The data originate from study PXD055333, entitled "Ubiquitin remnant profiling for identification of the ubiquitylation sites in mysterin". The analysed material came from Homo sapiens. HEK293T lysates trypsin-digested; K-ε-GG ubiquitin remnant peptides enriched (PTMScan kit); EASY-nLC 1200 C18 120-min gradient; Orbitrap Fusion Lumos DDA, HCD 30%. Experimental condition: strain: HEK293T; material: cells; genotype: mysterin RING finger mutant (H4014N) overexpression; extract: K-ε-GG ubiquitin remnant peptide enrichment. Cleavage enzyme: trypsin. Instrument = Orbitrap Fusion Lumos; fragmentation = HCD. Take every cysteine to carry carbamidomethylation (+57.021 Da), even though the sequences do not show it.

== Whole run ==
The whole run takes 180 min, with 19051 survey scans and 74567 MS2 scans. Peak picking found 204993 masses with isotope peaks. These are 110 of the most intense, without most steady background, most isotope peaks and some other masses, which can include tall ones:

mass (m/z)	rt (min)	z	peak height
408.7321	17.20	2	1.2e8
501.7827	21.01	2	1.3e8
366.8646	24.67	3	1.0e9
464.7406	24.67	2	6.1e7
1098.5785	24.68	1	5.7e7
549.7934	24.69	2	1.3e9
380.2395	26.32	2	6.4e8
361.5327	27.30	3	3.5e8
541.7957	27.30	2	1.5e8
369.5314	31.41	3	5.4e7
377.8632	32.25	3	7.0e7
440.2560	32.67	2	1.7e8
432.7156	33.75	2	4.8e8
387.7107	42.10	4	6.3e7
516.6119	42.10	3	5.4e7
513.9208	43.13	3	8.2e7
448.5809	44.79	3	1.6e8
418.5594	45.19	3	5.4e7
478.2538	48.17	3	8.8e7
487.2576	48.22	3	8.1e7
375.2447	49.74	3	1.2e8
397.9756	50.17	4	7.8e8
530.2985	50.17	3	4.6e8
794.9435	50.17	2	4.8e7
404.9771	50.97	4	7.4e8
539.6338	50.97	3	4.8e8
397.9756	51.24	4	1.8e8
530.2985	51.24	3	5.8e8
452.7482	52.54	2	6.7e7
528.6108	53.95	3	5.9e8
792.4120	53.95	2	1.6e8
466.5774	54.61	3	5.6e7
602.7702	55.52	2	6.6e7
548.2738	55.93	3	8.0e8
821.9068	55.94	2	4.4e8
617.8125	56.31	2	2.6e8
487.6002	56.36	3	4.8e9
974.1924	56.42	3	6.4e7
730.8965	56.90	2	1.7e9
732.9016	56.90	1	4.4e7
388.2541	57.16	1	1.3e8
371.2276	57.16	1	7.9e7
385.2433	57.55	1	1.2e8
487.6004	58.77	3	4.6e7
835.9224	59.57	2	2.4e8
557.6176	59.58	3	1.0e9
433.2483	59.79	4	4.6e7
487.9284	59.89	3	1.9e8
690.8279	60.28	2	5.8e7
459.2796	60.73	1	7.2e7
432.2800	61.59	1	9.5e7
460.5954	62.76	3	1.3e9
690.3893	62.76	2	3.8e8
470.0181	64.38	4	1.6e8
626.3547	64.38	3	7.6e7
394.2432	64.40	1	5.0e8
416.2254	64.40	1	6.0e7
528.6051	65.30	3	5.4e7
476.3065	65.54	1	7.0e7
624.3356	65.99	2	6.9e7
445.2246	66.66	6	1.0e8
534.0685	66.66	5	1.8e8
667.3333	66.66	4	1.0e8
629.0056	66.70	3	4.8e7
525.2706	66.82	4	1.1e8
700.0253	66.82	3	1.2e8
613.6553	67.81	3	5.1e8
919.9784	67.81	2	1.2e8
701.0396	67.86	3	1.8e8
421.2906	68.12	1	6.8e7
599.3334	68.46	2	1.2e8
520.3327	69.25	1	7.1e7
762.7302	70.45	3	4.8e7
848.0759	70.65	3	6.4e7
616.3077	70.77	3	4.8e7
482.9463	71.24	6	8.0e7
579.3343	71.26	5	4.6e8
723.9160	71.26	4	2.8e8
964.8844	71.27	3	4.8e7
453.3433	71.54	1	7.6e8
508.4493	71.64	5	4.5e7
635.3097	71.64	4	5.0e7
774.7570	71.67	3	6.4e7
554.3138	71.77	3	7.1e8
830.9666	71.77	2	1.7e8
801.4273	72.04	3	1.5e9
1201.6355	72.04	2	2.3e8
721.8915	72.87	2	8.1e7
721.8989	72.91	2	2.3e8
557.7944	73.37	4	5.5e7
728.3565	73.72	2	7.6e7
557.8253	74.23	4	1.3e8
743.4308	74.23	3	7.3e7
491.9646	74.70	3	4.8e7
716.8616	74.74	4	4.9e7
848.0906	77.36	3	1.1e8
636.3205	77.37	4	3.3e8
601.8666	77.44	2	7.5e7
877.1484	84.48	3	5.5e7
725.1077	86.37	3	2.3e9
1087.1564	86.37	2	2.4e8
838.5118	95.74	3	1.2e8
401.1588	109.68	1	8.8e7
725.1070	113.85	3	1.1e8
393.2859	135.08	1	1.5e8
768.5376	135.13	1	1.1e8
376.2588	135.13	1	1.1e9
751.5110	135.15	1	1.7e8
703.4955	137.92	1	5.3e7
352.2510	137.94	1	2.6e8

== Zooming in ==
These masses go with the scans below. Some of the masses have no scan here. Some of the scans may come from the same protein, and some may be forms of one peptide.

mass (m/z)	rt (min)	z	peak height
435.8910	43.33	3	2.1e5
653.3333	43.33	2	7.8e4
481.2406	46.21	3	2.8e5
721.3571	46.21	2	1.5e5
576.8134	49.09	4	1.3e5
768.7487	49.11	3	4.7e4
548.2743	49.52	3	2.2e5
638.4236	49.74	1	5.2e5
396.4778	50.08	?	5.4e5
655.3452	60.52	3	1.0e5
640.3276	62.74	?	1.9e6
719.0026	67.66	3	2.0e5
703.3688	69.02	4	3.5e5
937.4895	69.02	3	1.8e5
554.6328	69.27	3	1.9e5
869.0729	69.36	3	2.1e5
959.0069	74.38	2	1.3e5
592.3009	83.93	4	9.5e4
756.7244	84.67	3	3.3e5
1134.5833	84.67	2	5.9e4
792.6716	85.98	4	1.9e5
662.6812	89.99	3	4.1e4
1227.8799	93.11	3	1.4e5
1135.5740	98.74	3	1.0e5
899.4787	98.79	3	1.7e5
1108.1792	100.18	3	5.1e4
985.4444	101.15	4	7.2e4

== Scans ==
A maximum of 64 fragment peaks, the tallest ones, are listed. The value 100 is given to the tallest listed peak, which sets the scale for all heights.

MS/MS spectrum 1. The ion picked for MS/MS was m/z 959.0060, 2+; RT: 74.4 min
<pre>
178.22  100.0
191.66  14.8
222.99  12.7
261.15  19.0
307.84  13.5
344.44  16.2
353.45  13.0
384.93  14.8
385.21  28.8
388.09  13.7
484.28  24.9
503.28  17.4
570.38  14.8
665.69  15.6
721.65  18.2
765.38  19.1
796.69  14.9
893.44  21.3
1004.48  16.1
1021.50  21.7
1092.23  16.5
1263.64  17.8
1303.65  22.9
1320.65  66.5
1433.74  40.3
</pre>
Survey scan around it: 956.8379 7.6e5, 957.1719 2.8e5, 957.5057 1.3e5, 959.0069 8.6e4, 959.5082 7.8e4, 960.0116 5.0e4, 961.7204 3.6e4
Fragment annotation: 1320.65 is y10, 1433.74 is y11, 385.21 is b4, 484.28 is b5, 1021.50 is y8, 893.44 is y7, 765.38 is y6, 261.15 is y2, 1263.64 is y9, 503.28 is y4
Peptide call: VDLGVLGK[+114.0429]QQFDLENK (0.99)
Source protein: Phosphoglucomutase-1 (PGM1, P36871)

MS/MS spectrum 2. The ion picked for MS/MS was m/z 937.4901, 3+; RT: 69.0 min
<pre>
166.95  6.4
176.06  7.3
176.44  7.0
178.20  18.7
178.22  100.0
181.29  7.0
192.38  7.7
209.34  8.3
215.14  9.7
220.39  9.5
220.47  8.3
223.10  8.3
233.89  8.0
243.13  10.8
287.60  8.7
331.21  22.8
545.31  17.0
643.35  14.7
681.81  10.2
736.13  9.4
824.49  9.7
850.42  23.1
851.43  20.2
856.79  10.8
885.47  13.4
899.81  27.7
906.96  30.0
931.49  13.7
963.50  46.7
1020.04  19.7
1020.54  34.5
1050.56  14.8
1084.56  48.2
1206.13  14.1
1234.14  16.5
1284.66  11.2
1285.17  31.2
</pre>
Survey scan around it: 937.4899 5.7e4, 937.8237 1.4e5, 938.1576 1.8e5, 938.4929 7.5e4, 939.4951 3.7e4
Fragment annotation: 1084.56 is b19++, 963.50 is b17++, 1020.54 is b18++ iso1, 1020.04 is b18++, 643.35 is y5, 931.49 is precursor-H2O+++, 885.47 is y7, 1284.66 is y22++, 243.13 is b2, 215.14 is a2
Peptide call: LEELEWKLAEVGAIQTDLEENPRK (0.60); else anything else (0.40)
Source protein: Phosducin-like protein 2 (PDCL2, Q8N4E4), if the peptide is right

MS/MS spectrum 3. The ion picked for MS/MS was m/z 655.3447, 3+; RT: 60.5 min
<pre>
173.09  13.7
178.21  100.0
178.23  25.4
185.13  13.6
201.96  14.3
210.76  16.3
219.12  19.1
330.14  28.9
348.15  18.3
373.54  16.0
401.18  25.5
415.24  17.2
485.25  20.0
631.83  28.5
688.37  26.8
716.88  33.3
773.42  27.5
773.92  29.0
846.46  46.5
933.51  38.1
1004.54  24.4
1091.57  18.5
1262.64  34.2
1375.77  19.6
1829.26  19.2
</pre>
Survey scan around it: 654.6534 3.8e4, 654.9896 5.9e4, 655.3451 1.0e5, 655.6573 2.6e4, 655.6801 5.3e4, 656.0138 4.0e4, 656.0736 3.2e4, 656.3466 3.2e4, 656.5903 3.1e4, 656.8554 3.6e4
Fragment annotation: 933.51 is y8, 1262.64 is y13, 716.88 is y15++, 773.92 is y16++ iso1, 330.14 is b3-H2O, 631.83 is y13++, 773.42 is y16++, 688.37 is y14++, 401.18 is b4-H2O, 1004.54 is y9, 1091.57 is y10, 348.15 is b3, 173.09 is a2, 185.13 is int. AI
Peptide call: EAFAIGLGGGSASGK[+114.0429]TTVAR (0.90)
Source protein: Uridine-cytidine kinase-like 1 (UCKL1, Q9NWZ5)

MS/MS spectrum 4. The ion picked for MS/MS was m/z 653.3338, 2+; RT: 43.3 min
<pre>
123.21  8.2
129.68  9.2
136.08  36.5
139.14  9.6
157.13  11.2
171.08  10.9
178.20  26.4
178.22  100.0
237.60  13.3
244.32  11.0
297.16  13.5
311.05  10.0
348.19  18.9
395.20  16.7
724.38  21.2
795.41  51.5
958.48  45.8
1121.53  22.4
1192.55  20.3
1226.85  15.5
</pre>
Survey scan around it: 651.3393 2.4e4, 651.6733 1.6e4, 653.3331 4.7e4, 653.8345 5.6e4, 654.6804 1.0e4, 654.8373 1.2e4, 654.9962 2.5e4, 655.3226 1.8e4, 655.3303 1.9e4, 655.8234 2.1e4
Fragment annotation: 795.41 is y6, 958.48 is y7, 136.08 is imm Y, 1121.53 is y8, 724.38 is y5, 348.19 is b3, 395.20 is y3, 157.13 is a2
Peptide call: IAYYASK[+114.0429]GYR (0.99)
Source protein: Transmembrane protein 230 (TMEM230, Q96A57)

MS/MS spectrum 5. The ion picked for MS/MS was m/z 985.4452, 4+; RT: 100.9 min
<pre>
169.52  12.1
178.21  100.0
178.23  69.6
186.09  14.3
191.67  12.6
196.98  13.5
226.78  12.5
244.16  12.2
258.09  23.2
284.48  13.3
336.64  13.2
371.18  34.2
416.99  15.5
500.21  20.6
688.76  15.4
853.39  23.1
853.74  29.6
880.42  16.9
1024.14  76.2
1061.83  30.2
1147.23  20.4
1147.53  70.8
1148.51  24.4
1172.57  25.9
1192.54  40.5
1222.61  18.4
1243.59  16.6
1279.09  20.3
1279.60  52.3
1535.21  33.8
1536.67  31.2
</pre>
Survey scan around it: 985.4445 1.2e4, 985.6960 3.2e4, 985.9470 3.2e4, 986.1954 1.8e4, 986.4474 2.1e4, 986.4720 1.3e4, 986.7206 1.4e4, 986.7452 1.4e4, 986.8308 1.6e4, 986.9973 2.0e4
Fragment annotation: 1192.54 is y11, 1535.21 is y27++, 500.21 is b6, 1279.09 is y22++, 186.09 is b3, 244.16 is y2
Peptide call: GGAEGQPCLPGGDWPACAQK[+114.0429]IMDHVEESLCSAATPK (0.60); else anything else (0.40)
Source protein: Integrator complex assembly factor BRAT1 (BRAT1, Q6PJG6), if the peptide is right

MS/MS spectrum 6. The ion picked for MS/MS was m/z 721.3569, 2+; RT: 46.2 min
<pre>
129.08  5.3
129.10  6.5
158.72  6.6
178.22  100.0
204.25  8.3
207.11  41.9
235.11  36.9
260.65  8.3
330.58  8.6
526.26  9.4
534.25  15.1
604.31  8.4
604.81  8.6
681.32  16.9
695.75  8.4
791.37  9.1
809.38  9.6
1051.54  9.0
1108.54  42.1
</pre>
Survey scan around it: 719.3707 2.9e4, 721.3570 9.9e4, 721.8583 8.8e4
Fragment annotation: 1108.54 is y9, 207.11 is a2, 235.11 is b2, 681.32 is y6, 534.25 is y5, 809.38 is y7, 526.26 is y8++, 791.37 is y7-H2O, 604.81 is y10++ iso1, 604.31 is y10++, 129.10 is y1-H2O
Peptide call: SFVGK[+114.0429]QFSANDK (0.99)
Source protein: Phosphoglucomutase-1 (PGM1, P36871)

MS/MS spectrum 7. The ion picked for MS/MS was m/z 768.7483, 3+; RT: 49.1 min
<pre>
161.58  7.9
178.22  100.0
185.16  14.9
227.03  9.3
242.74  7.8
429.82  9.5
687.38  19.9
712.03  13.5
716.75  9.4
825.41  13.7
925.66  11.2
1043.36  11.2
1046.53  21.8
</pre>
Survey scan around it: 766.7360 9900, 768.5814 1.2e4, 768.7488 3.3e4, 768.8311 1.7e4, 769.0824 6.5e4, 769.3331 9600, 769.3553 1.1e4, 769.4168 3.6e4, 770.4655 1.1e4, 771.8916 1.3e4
Fragment annotation: 1046.53 is y18++, 687.38 is y7, 185.16 is a2, 825.41 is y15++
Peptide call: IVTVK[+114.0429]TQAYQDQKPGTSGLR (0.55); else anything else (0.45)
Source protein: Phosphoglucomutase-1 (PGM1, P36871), if the peptide is right

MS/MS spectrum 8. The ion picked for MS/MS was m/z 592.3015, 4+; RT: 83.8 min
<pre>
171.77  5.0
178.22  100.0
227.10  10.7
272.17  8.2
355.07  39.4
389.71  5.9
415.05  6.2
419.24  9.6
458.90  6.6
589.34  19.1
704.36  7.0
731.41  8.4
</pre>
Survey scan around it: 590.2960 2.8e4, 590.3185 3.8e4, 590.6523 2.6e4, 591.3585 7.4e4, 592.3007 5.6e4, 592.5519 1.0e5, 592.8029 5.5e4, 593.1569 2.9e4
Fragment annotation: 589.34 is y5, 419.24 is y3, 272.17 is y2, 704.36 is y6
Peptide call: VPELYEIHK[+114.0429]EFYDGLFPR (0.60); else anything else (0.40)
Source protein: Breakpoint cluster region protein (BCR, P11274), if the peptide is right

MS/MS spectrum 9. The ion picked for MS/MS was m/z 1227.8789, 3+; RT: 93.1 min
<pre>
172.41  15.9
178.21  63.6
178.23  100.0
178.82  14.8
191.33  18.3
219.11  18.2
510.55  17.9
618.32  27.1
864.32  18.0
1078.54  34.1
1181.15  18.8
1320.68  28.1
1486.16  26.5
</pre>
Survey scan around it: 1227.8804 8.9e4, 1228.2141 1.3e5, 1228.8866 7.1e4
Fragment annotation: 1078.54 is y9, 618.32 is y5, 1486.16 is y25++, 219.11 is b2
Peptide call: AFVDNYGVAMEMAEK[+114.0429]CCQANAQFAEISENLR isolated at M+1 (0.55); else anything else (0.45)
Source protein: Breakpoint cluster region protein (BCR, P11274), if the peptide is right

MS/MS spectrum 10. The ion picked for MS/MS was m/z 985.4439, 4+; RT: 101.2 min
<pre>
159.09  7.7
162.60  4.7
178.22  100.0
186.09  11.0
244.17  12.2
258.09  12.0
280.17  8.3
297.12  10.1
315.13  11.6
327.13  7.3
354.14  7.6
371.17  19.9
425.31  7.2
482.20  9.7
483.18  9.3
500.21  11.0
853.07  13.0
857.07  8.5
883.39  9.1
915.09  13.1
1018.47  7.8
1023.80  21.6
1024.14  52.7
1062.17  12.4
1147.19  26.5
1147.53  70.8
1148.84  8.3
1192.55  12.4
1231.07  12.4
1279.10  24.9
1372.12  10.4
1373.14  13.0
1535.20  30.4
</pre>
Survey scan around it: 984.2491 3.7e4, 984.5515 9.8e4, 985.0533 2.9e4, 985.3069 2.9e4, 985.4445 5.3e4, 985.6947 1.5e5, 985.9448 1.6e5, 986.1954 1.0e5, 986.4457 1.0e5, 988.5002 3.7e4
Fragment annotation: 1147.53 is y30+++ iso1, 1024.14 is y27+++ iso1, 1535.20 is y27++, 1147.19 is y30+++, 1279.10 is y22++, 1023.80 is y27+++, 371.17 is int. PCL, 915.09 is y23+++, 853.07 is y22+++, 1192.55 is y11, 244.17 is y2, 258.09 is int. PC, 315.13 is b4, 186.09 is b3, 500.21 is b6, 1372.12 is y23++, 297.12 is b4-H2O, 482.20 is b6-H2O, 483.18 is b6-NH3, 883.39 is b24+++, 159.09 is imm W, 354.14 is b5-H2O, 327.13 is int. PGGD
Peptide call: GGAEGQPCLPGGDWPACAQK[+114.0429]IMDHVEESLCSAATPK (0.90)
Source protein: Integrator complex assembly factor BRAT1 (BRAT1, Q6PJG6)

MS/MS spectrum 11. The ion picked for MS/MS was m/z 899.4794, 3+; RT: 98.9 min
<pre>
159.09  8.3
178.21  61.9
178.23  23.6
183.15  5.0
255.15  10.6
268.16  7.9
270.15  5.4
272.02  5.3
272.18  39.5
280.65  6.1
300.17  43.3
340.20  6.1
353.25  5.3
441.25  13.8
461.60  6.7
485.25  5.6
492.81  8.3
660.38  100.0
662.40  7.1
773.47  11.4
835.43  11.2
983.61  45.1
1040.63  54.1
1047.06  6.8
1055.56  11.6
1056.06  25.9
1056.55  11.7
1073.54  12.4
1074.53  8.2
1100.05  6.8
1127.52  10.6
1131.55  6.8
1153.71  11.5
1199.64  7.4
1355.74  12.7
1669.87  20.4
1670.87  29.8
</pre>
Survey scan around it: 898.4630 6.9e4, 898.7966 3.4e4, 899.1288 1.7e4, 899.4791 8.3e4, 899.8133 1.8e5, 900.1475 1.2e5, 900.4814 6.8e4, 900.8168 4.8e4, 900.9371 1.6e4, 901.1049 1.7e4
Fragment annotation: 660.38 is y5, 1040.63 is y9, 983.61 is y8, 300.17 is b2, 272.18 is a2, 1670.87 is y15 iso1, 1056.06 is y18++ iso1, 1669.87 is y15, 441.25 is int. PK[+114.0429]T, 1355.74 is y12, 1055.56 is y18++, 1153.71 is y10, 773.47 is y6, 835.43 is y15++, 159.09 is imm W, 268.16 is int. LGP, 1047.06 is y18-NH3++, 340.20 is int. PK[+114.0429]
Peptide call: WLLSSPK[+114.0429]TPGCSDLGPLIPQFLR (0.90)
Source protein: Integrator complex assembly factor BRAT1 (BRAT1, Q6PJG6)

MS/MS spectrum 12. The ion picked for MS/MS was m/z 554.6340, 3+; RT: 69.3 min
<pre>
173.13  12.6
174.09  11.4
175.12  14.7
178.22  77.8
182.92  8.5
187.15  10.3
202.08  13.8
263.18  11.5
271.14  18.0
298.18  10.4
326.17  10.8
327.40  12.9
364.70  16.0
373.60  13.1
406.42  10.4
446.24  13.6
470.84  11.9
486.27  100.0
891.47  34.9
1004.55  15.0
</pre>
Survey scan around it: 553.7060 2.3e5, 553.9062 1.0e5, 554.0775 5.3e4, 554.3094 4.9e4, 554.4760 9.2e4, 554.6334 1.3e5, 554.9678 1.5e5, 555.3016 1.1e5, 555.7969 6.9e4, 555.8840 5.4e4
Fragment annotation: 486.27 is y4, 891.47 is y6, 364.70 is y5++, 1004.55 is y7, 175.12 is y1, 202.08 is b2, 446.24 is y6++, 174.09 is a2
Peptide call: NSLETLLYK[+114.0429]PVDR (0.99)
Source protein: Breakpoint cluster region protein (BCR, P11274)

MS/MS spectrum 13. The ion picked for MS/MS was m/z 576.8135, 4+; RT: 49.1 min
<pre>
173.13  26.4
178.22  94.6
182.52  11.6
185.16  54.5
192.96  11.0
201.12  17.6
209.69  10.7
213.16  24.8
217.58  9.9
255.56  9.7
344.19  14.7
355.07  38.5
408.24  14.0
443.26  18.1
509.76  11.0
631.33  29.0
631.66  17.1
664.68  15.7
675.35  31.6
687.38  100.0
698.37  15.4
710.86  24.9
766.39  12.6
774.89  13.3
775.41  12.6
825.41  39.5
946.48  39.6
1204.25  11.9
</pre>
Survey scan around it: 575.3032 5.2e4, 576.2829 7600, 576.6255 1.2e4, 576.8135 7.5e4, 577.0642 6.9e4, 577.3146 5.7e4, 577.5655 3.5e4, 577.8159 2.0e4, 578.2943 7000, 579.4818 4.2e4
Fragment annotation: 687.38 is y7, 185.16 is a2, 946.48 is y16++, 825.41 is y15++, 675.35 is y12++, 631.33 is y16+++, 173.13 is int. VT-CO, 710.86 is y13++, 213.16 is b2, 201.12 is int. VT, 344.19 is y7++, 408.24 is y8++, 774.89 is y14++, 766.39 is y14-NH3++
Peptide call: IVTVK[+114.0429]TQAYQDQKPGTSGLR (0.90)
Source protein: Phosphoglucomutase-1 (PGM1, P36871)

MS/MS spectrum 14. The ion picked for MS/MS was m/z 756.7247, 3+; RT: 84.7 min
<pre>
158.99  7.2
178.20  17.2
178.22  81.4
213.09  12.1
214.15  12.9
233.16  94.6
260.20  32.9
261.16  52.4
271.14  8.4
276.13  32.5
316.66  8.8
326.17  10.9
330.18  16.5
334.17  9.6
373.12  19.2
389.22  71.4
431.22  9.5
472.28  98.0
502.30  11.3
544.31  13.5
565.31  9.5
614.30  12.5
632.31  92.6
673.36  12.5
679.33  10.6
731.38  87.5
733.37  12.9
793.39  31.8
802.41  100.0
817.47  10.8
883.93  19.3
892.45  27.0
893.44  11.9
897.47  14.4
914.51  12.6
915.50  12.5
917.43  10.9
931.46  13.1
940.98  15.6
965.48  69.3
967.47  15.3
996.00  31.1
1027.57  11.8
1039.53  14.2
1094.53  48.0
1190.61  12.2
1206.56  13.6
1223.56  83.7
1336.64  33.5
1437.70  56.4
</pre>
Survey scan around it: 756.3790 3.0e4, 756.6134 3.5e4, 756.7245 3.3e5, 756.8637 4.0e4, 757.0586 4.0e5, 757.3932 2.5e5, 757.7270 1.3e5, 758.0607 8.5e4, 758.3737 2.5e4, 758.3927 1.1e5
Fragment annotation: 802.41 is y7, 472.28 is y4, 233.16 is a2, 632.31 is y5, 731.38 is y6, 1223.56 is y10, 389.22 is b3, 965.48 is y8, 1437.70 is y12, 261.16 is b2, 1094.53 is y9, 1336.64 is y11, 260.20 is y2, 276.13 is int. FQ, 883.93 is y14++, 373.12 is int. CPD, 330.18 is int. SK[+114.0429], 544.31 is int. ISK[+114.0429]T, 914.51 is b7-H2O, 614.30 is y5-H2O, 915.50 is b7-NH3, 213.09 is int. PD, 502.30 is b4, 326.17 is int. PDL, 431.22 is int. SK[+114.0429]T
Peptide call: IFQISK[+114.0429]TIEEYAVCPDLK (0.99)
Source protein: Phosphoglucomutase-1 (PGM1, P36871)

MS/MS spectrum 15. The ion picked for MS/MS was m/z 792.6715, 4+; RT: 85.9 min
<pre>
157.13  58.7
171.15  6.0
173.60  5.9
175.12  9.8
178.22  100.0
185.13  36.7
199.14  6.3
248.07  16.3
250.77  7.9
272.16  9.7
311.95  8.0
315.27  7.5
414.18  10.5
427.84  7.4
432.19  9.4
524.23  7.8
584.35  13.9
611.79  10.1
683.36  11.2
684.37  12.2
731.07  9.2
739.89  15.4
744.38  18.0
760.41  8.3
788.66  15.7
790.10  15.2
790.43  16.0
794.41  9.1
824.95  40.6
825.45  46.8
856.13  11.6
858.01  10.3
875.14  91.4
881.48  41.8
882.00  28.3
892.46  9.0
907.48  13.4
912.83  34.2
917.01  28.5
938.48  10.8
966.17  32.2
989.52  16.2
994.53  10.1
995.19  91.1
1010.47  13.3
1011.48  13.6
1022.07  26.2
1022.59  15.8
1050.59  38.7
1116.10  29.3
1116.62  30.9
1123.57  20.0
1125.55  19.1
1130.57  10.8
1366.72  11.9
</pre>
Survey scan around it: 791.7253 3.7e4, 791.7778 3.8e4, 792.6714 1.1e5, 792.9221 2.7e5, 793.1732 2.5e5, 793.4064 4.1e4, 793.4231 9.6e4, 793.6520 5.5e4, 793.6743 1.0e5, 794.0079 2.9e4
Fragment annotation: 875.14 is y23+++, 995.19 is y26+++, 157.13 is a2, 825.45 is y13++ iso1, 881.48 is y14++, 824.95 is y13++, 1050.59 is y18++, 185.13 is b2, 912.83 is y24+++, 966.17 is y25+++, 1116.10 is y19++, 917.01 is y15++, 1022.07 is y17++, 1123.57 is y9, 744.38 is y6, 248.07 is int. SC, 739.89 is y11++, 790.10 is y20+++, 584.35 is y5, 1010.47 is y8, 856.13 is y22+++, 683.36 is y10++, 414.18 is b4-H2O, 611.79 is b12++, 175.12 is y1, 272.16 is b3, 432.19 is b4, 524.23 is int. PTHMG
Peptide call: ALSCLGPTHMGPLALGILK[+114.0429]LEHCPQALR (0.99)
Source protein: Integrator complex assembly factor BRAT1 (BRAT1, Q6PJG6)

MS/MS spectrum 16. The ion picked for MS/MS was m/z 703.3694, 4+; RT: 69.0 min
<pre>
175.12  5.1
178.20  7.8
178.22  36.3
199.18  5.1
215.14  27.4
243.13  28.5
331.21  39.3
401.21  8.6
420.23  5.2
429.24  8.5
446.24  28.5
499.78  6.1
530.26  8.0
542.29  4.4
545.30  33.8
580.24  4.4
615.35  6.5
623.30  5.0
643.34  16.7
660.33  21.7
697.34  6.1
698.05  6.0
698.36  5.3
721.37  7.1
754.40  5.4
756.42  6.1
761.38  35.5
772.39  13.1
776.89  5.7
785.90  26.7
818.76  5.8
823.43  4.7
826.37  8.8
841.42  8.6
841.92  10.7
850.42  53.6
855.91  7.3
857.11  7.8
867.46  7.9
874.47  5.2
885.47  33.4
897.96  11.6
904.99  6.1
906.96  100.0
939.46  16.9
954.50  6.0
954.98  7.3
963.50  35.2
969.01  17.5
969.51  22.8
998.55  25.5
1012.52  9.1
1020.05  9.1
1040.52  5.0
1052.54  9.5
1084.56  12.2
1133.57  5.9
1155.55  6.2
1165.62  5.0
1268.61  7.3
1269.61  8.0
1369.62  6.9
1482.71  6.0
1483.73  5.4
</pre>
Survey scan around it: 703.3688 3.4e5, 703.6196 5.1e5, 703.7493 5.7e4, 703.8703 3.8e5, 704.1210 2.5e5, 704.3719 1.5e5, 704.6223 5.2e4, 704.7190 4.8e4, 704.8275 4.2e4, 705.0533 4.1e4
Fragment annotation: 963.50 is b17++, 885.47 is y7, 243.13 is b2, 215.14 is a2, 643.34 is y5, 772.39 is y6, 1084.56 is b19++, 841.92 is y15-NH3++ iso1, 1020.05 is b18++, 841.42 is y15-NH3++, 867.46 is y7-H2O, 954.98 is b17-NH3++, 954.50 is b17-H2O++, 776.89 is y14-NH3++, 754.40 is y6-H2O, 698.36 is y12-H2O++
Peptide call: LEELEWKLAEVGAIQTDLEENPRK (0.60); else anything else (0.40)
Source protein: Phosducin-like protein 2 (PDCL2, Q8N4E4), if the peptide is right

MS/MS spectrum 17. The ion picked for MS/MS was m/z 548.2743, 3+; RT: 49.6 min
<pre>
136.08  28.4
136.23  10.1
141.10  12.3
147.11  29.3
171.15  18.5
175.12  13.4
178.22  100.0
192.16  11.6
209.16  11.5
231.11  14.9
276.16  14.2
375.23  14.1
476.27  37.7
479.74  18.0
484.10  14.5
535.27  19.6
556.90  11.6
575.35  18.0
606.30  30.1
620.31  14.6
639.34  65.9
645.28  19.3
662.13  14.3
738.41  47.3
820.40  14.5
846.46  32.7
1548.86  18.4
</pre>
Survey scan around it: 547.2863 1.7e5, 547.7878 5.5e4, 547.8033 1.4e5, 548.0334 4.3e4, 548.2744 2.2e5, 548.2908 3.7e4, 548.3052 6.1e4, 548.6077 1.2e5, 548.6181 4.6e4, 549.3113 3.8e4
Fragment annotation: 639.34 is y5, 738.41 is y6, 476.27 is y4, 147.11 is y1, 136.08 is imm Y, 620.31 is int. DK[+114.0429]VY, 276.16 is y2, 375.23 is y3
Peptide call: QFSANDK[+114.0429]VYTVEK (0.99)
Source protein: Phosphoglucomutase-1 (PGM1, P36871)

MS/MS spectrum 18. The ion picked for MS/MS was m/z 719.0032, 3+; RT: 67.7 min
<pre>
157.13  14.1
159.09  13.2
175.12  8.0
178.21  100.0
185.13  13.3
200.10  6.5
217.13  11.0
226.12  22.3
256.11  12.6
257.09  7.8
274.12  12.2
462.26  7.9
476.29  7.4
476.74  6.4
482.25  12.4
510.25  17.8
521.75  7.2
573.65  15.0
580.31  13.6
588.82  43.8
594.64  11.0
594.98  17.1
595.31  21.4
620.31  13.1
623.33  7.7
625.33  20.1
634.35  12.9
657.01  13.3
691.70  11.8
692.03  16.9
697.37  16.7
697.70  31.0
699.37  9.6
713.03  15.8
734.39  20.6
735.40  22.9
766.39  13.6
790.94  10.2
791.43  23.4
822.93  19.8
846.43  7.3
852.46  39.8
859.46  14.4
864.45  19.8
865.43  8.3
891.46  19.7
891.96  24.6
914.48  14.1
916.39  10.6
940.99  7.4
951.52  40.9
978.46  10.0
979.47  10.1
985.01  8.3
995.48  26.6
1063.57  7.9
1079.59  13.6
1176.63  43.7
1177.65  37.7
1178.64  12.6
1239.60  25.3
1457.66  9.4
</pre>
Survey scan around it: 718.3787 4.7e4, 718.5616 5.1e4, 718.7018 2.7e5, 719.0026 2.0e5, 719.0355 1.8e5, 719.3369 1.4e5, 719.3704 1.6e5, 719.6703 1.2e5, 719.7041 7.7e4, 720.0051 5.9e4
Fragment annotation: 995.48 is y8, 1239.60 is y10, 735.40 is y6, 864.45 is y7, 157.13 is a2, 185.13 is b2, 159.09 is imm W, 620.31 is y10++, 634.35 is y5, 916.39 is b8, 979.47 is y8-NH3 iso1, 978.46 is y8-NH3, 846.43 is y7-H2O
Peptide call: ALAQEWGCPFMETSAK[+114.0429]SK (0.60); else ALAQEWGCPFMETSAKSK[+114.0429] (0.25)
The site of the modification is ambiguous.
Source protein: Ras-related protein Rap-2c (RAP2C, Q9Y3L5)
Another precursor seems to contribute: WSVHIAM[+15.9949]HPQVNIYSVTR (3+, m/z 718.70): 175.12 is y1, 274.12 is b2, 462.26 is y4, 510.25 is b4, 623.33 is b5, 625.33 is y5, 852.46 is y7, 951.52 is y8, 1079.59 is y9

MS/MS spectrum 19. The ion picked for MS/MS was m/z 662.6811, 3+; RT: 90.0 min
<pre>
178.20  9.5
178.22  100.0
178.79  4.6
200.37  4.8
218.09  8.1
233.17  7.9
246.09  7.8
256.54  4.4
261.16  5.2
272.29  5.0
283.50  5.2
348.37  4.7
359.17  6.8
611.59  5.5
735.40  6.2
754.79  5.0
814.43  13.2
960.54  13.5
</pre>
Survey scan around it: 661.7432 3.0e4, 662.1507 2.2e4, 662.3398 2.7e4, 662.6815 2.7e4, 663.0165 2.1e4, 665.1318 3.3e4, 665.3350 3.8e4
Fragment annotation: 960.54 is y7, 814.43 is y12++, 218.09 is a2, 246.09 is b2, 359.17 is b3
Peptide call: NMIPVNK[+114.0429]DPILEFWR (0.60); else anything else (0.40)
Source protein: Mitochondrial 2-oxodicarboxylate carrier (SLC25A21, Q9BQT8), if the peptide is right

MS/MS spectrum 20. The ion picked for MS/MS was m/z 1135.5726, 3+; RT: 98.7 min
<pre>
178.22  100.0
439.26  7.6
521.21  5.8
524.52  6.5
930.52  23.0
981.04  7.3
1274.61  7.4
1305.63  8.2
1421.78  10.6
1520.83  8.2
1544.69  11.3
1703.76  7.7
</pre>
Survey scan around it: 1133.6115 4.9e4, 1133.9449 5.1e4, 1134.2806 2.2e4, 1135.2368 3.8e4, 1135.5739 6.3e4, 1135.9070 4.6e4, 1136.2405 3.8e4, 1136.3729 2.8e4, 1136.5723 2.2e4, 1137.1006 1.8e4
Fragment annotation: 930.52 is y16++, 1544.69 is b14, 1421.78 is y13, 1520.83 is y14, 439.26 is int. PK[+114.0429]V, 981.04 is y17++
Peptide call: IMDHVEESLCSAATPK[+114.0429]VTQALNVLTTTFGR isolated at M+1 (0.60); else anything else (0.40)
Source protein: Integrator complex assembly factor BRAT1 (BRAT1, Q6PJG6), if the peptide is right

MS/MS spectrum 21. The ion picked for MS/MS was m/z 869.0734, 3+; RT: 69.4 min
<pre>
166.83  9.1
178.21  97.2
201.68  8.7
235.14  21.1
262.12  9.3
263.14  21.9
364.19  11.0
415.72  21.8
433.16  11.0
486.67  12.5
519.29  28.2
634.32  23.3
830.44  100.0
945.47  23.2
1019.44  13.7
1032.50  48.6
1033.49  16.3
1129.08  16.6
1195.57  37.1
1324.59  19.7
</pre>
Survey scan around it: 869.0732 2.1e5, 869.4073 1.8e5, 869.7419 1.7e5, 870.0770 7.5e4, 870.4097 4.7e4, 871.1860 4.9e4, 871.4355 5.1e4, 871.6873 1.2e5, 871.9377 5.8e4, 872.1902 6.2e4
Fragment annotation: 830.44 is y8, 1032.50 is y10, 1195.57 is y11, 519.29 is y5, 634.32 is y6, 945.47 is y9, 263.14 is b2, 415.72 is y8++, 235.14 is a2, 1324.59 is y12, 364.19 is b3, 262.12 is int. NF
Peptide call: VYTVEK[+114.0429]ADNFEYSDPVDGSISR (0.90)
Source protein: Phosphoglucomutase-1 (PGM1, P36871)

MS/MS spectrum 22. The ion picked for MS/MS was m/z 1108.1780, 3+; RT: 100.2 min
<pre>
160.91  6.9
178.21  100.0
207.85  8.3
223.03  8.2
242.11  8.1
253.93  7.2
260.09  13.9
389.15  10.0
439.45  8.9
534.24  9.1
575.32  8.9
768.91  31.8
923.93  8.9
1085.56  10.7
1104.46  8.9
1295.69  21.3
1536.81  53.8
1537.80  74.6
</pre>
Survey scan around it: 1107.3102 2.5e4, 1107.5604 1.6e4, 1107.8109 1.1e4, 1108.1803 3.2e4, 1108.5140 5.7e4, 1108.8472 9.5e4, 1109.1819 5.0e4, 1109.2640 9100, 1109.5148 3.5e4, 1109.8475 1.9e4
Fragment annotation: 1536.81 is y13, 768.91 is y13++, 1295.69 is y10, 260.09 is b3, 1085.56 is y8, 389.15 is b4-H2O, 575.32 is y4, 242.11 is int. PGS
Peptide call: DGSFCPIVMCGDFNSVPGSPLYSFIK[+114.0429]EGK (0.55); else anything else (0.45)
Source protein: Protein angel homolog 2 (ANGEL2, Q5VTE6), if the peptide is right

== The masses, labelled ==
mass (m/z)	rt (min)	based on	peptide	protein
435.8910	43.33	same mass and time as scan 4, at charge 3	IAYYASK[+114.0429]GYR	TMEM230
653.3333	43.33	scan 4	IAYYASK[+114.0429]GYR	TMEM230
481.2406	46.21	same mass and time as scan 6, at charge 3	SFVGK[+114.0429]QFSANDK	PGM1
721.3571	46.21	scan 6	SFVGK[+114.0429]QFSANDK	PGM1
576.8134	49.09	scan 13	IVTVK[+114.0429]TQAYQDQKPGTSGLR	PGM1
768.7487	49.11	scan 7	IVTVK[+114.0429]TQAYQDQKPGTSGLR (uncertain)	PGM1, if the peptide is right
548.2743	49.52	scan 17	QFSANDK[+114.0429]VYTVEK	PGM1
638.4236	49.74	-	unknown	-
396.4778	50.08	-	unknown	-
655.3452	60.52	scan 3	EAFAIGLGGGSASGK[+114.0429]TTVAR	UCKL1
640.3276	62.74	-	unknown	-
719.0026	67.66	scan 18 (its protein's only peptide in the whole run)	ALAQEWGCPFMETSAK[+114.0429]SK (site uncertain)	RAP2C (rests on one peptide)
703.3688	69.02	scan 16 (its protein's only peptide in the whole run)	LEELEWKLAEVGAIQTDLEENPRK (uncertain)	PDCL2, if the peptide is right (rests on one peptide)
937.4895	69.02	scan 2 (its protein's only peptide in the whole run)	LEELEWKLAEVGAIQTDLEENPRK (uncertain)	PDCL2, if the peptide is right (rests on one peptide)
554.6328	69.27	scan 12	NSLETLLYK[+114.0429]PVDR	BCR
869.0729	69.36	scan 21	VYTVEK[+114.0429]ADNFEYSDPVDGSISR	PGM1
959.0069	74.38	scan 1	VDLGVLGK[+114.0429]QQFDLENK	PGM1
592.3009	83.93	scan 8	VPELYEIHK[+114.0429]EFYDGLFPR (uncertain)	BCR, if the peptide is right
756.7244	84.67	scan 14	IFQISK[+114.0429]TIEEYAVCPDLK	PGM1
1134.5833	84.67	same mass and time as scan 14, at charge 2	IFQISK[+114.0429]TIEEYAVCPDLK	PGM1
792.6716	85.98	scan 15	ALSCLGPTHMGPLALGILK[+114.0429]LEHCPQALR	BRAT1
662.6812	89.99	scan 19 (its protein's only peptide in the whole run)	NMIPVNK[+114.0429]DPILEFWR (uncertain)	SLC25A21, if the peptide is right (rests on one peptide)
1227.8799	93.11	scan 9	AFVDNYGVAMEMAEK[+114.0429]CCQANAQFAEISENLR isolated at M+1 (uncertain)	BCR, if the peptide is right
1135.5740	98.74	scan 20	IMDHVEESLCSAATPK[+114.0429]VTQALNVLTTTFGR isolated at M+1 (uncertain)	BRAT1, if the peptide is right
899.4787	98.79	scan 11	WLLSSPK[+114.0429]TPGCSDLGPLIPQFLR	BRAT1
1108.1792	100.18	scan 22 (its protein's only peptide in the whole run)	DGSFCPIVMCGDFNSVPGSPLYSFIK[+114.0429]EGK (uncertain)	ANGEL2, if the peptide is right (rests on one peptide)
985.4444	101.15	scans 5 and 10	GGAEGQPCLPGGDWPACAQK[+114.0429]IMDHVEESLCSAATPK	BRAT1

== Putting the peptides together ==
- Scans 1, 6, 13, 14, 17 and 21: 6 peptides of Phosphoglucomutase-1 (PGM1, P36871). These scans cover residues 4-23, 147-180 and 453-486 of its 562 residues. Scan 7 may belong here too.
- Scans 10, 11 and 15: 3 peptides of Integrator complex assembly factor BRAT1 (BRAT1, Q6PJG6). These scans cover residues 178-213, 286-313 and 477-499 of its 821 residues. Scans 5 and 20 may belong here too.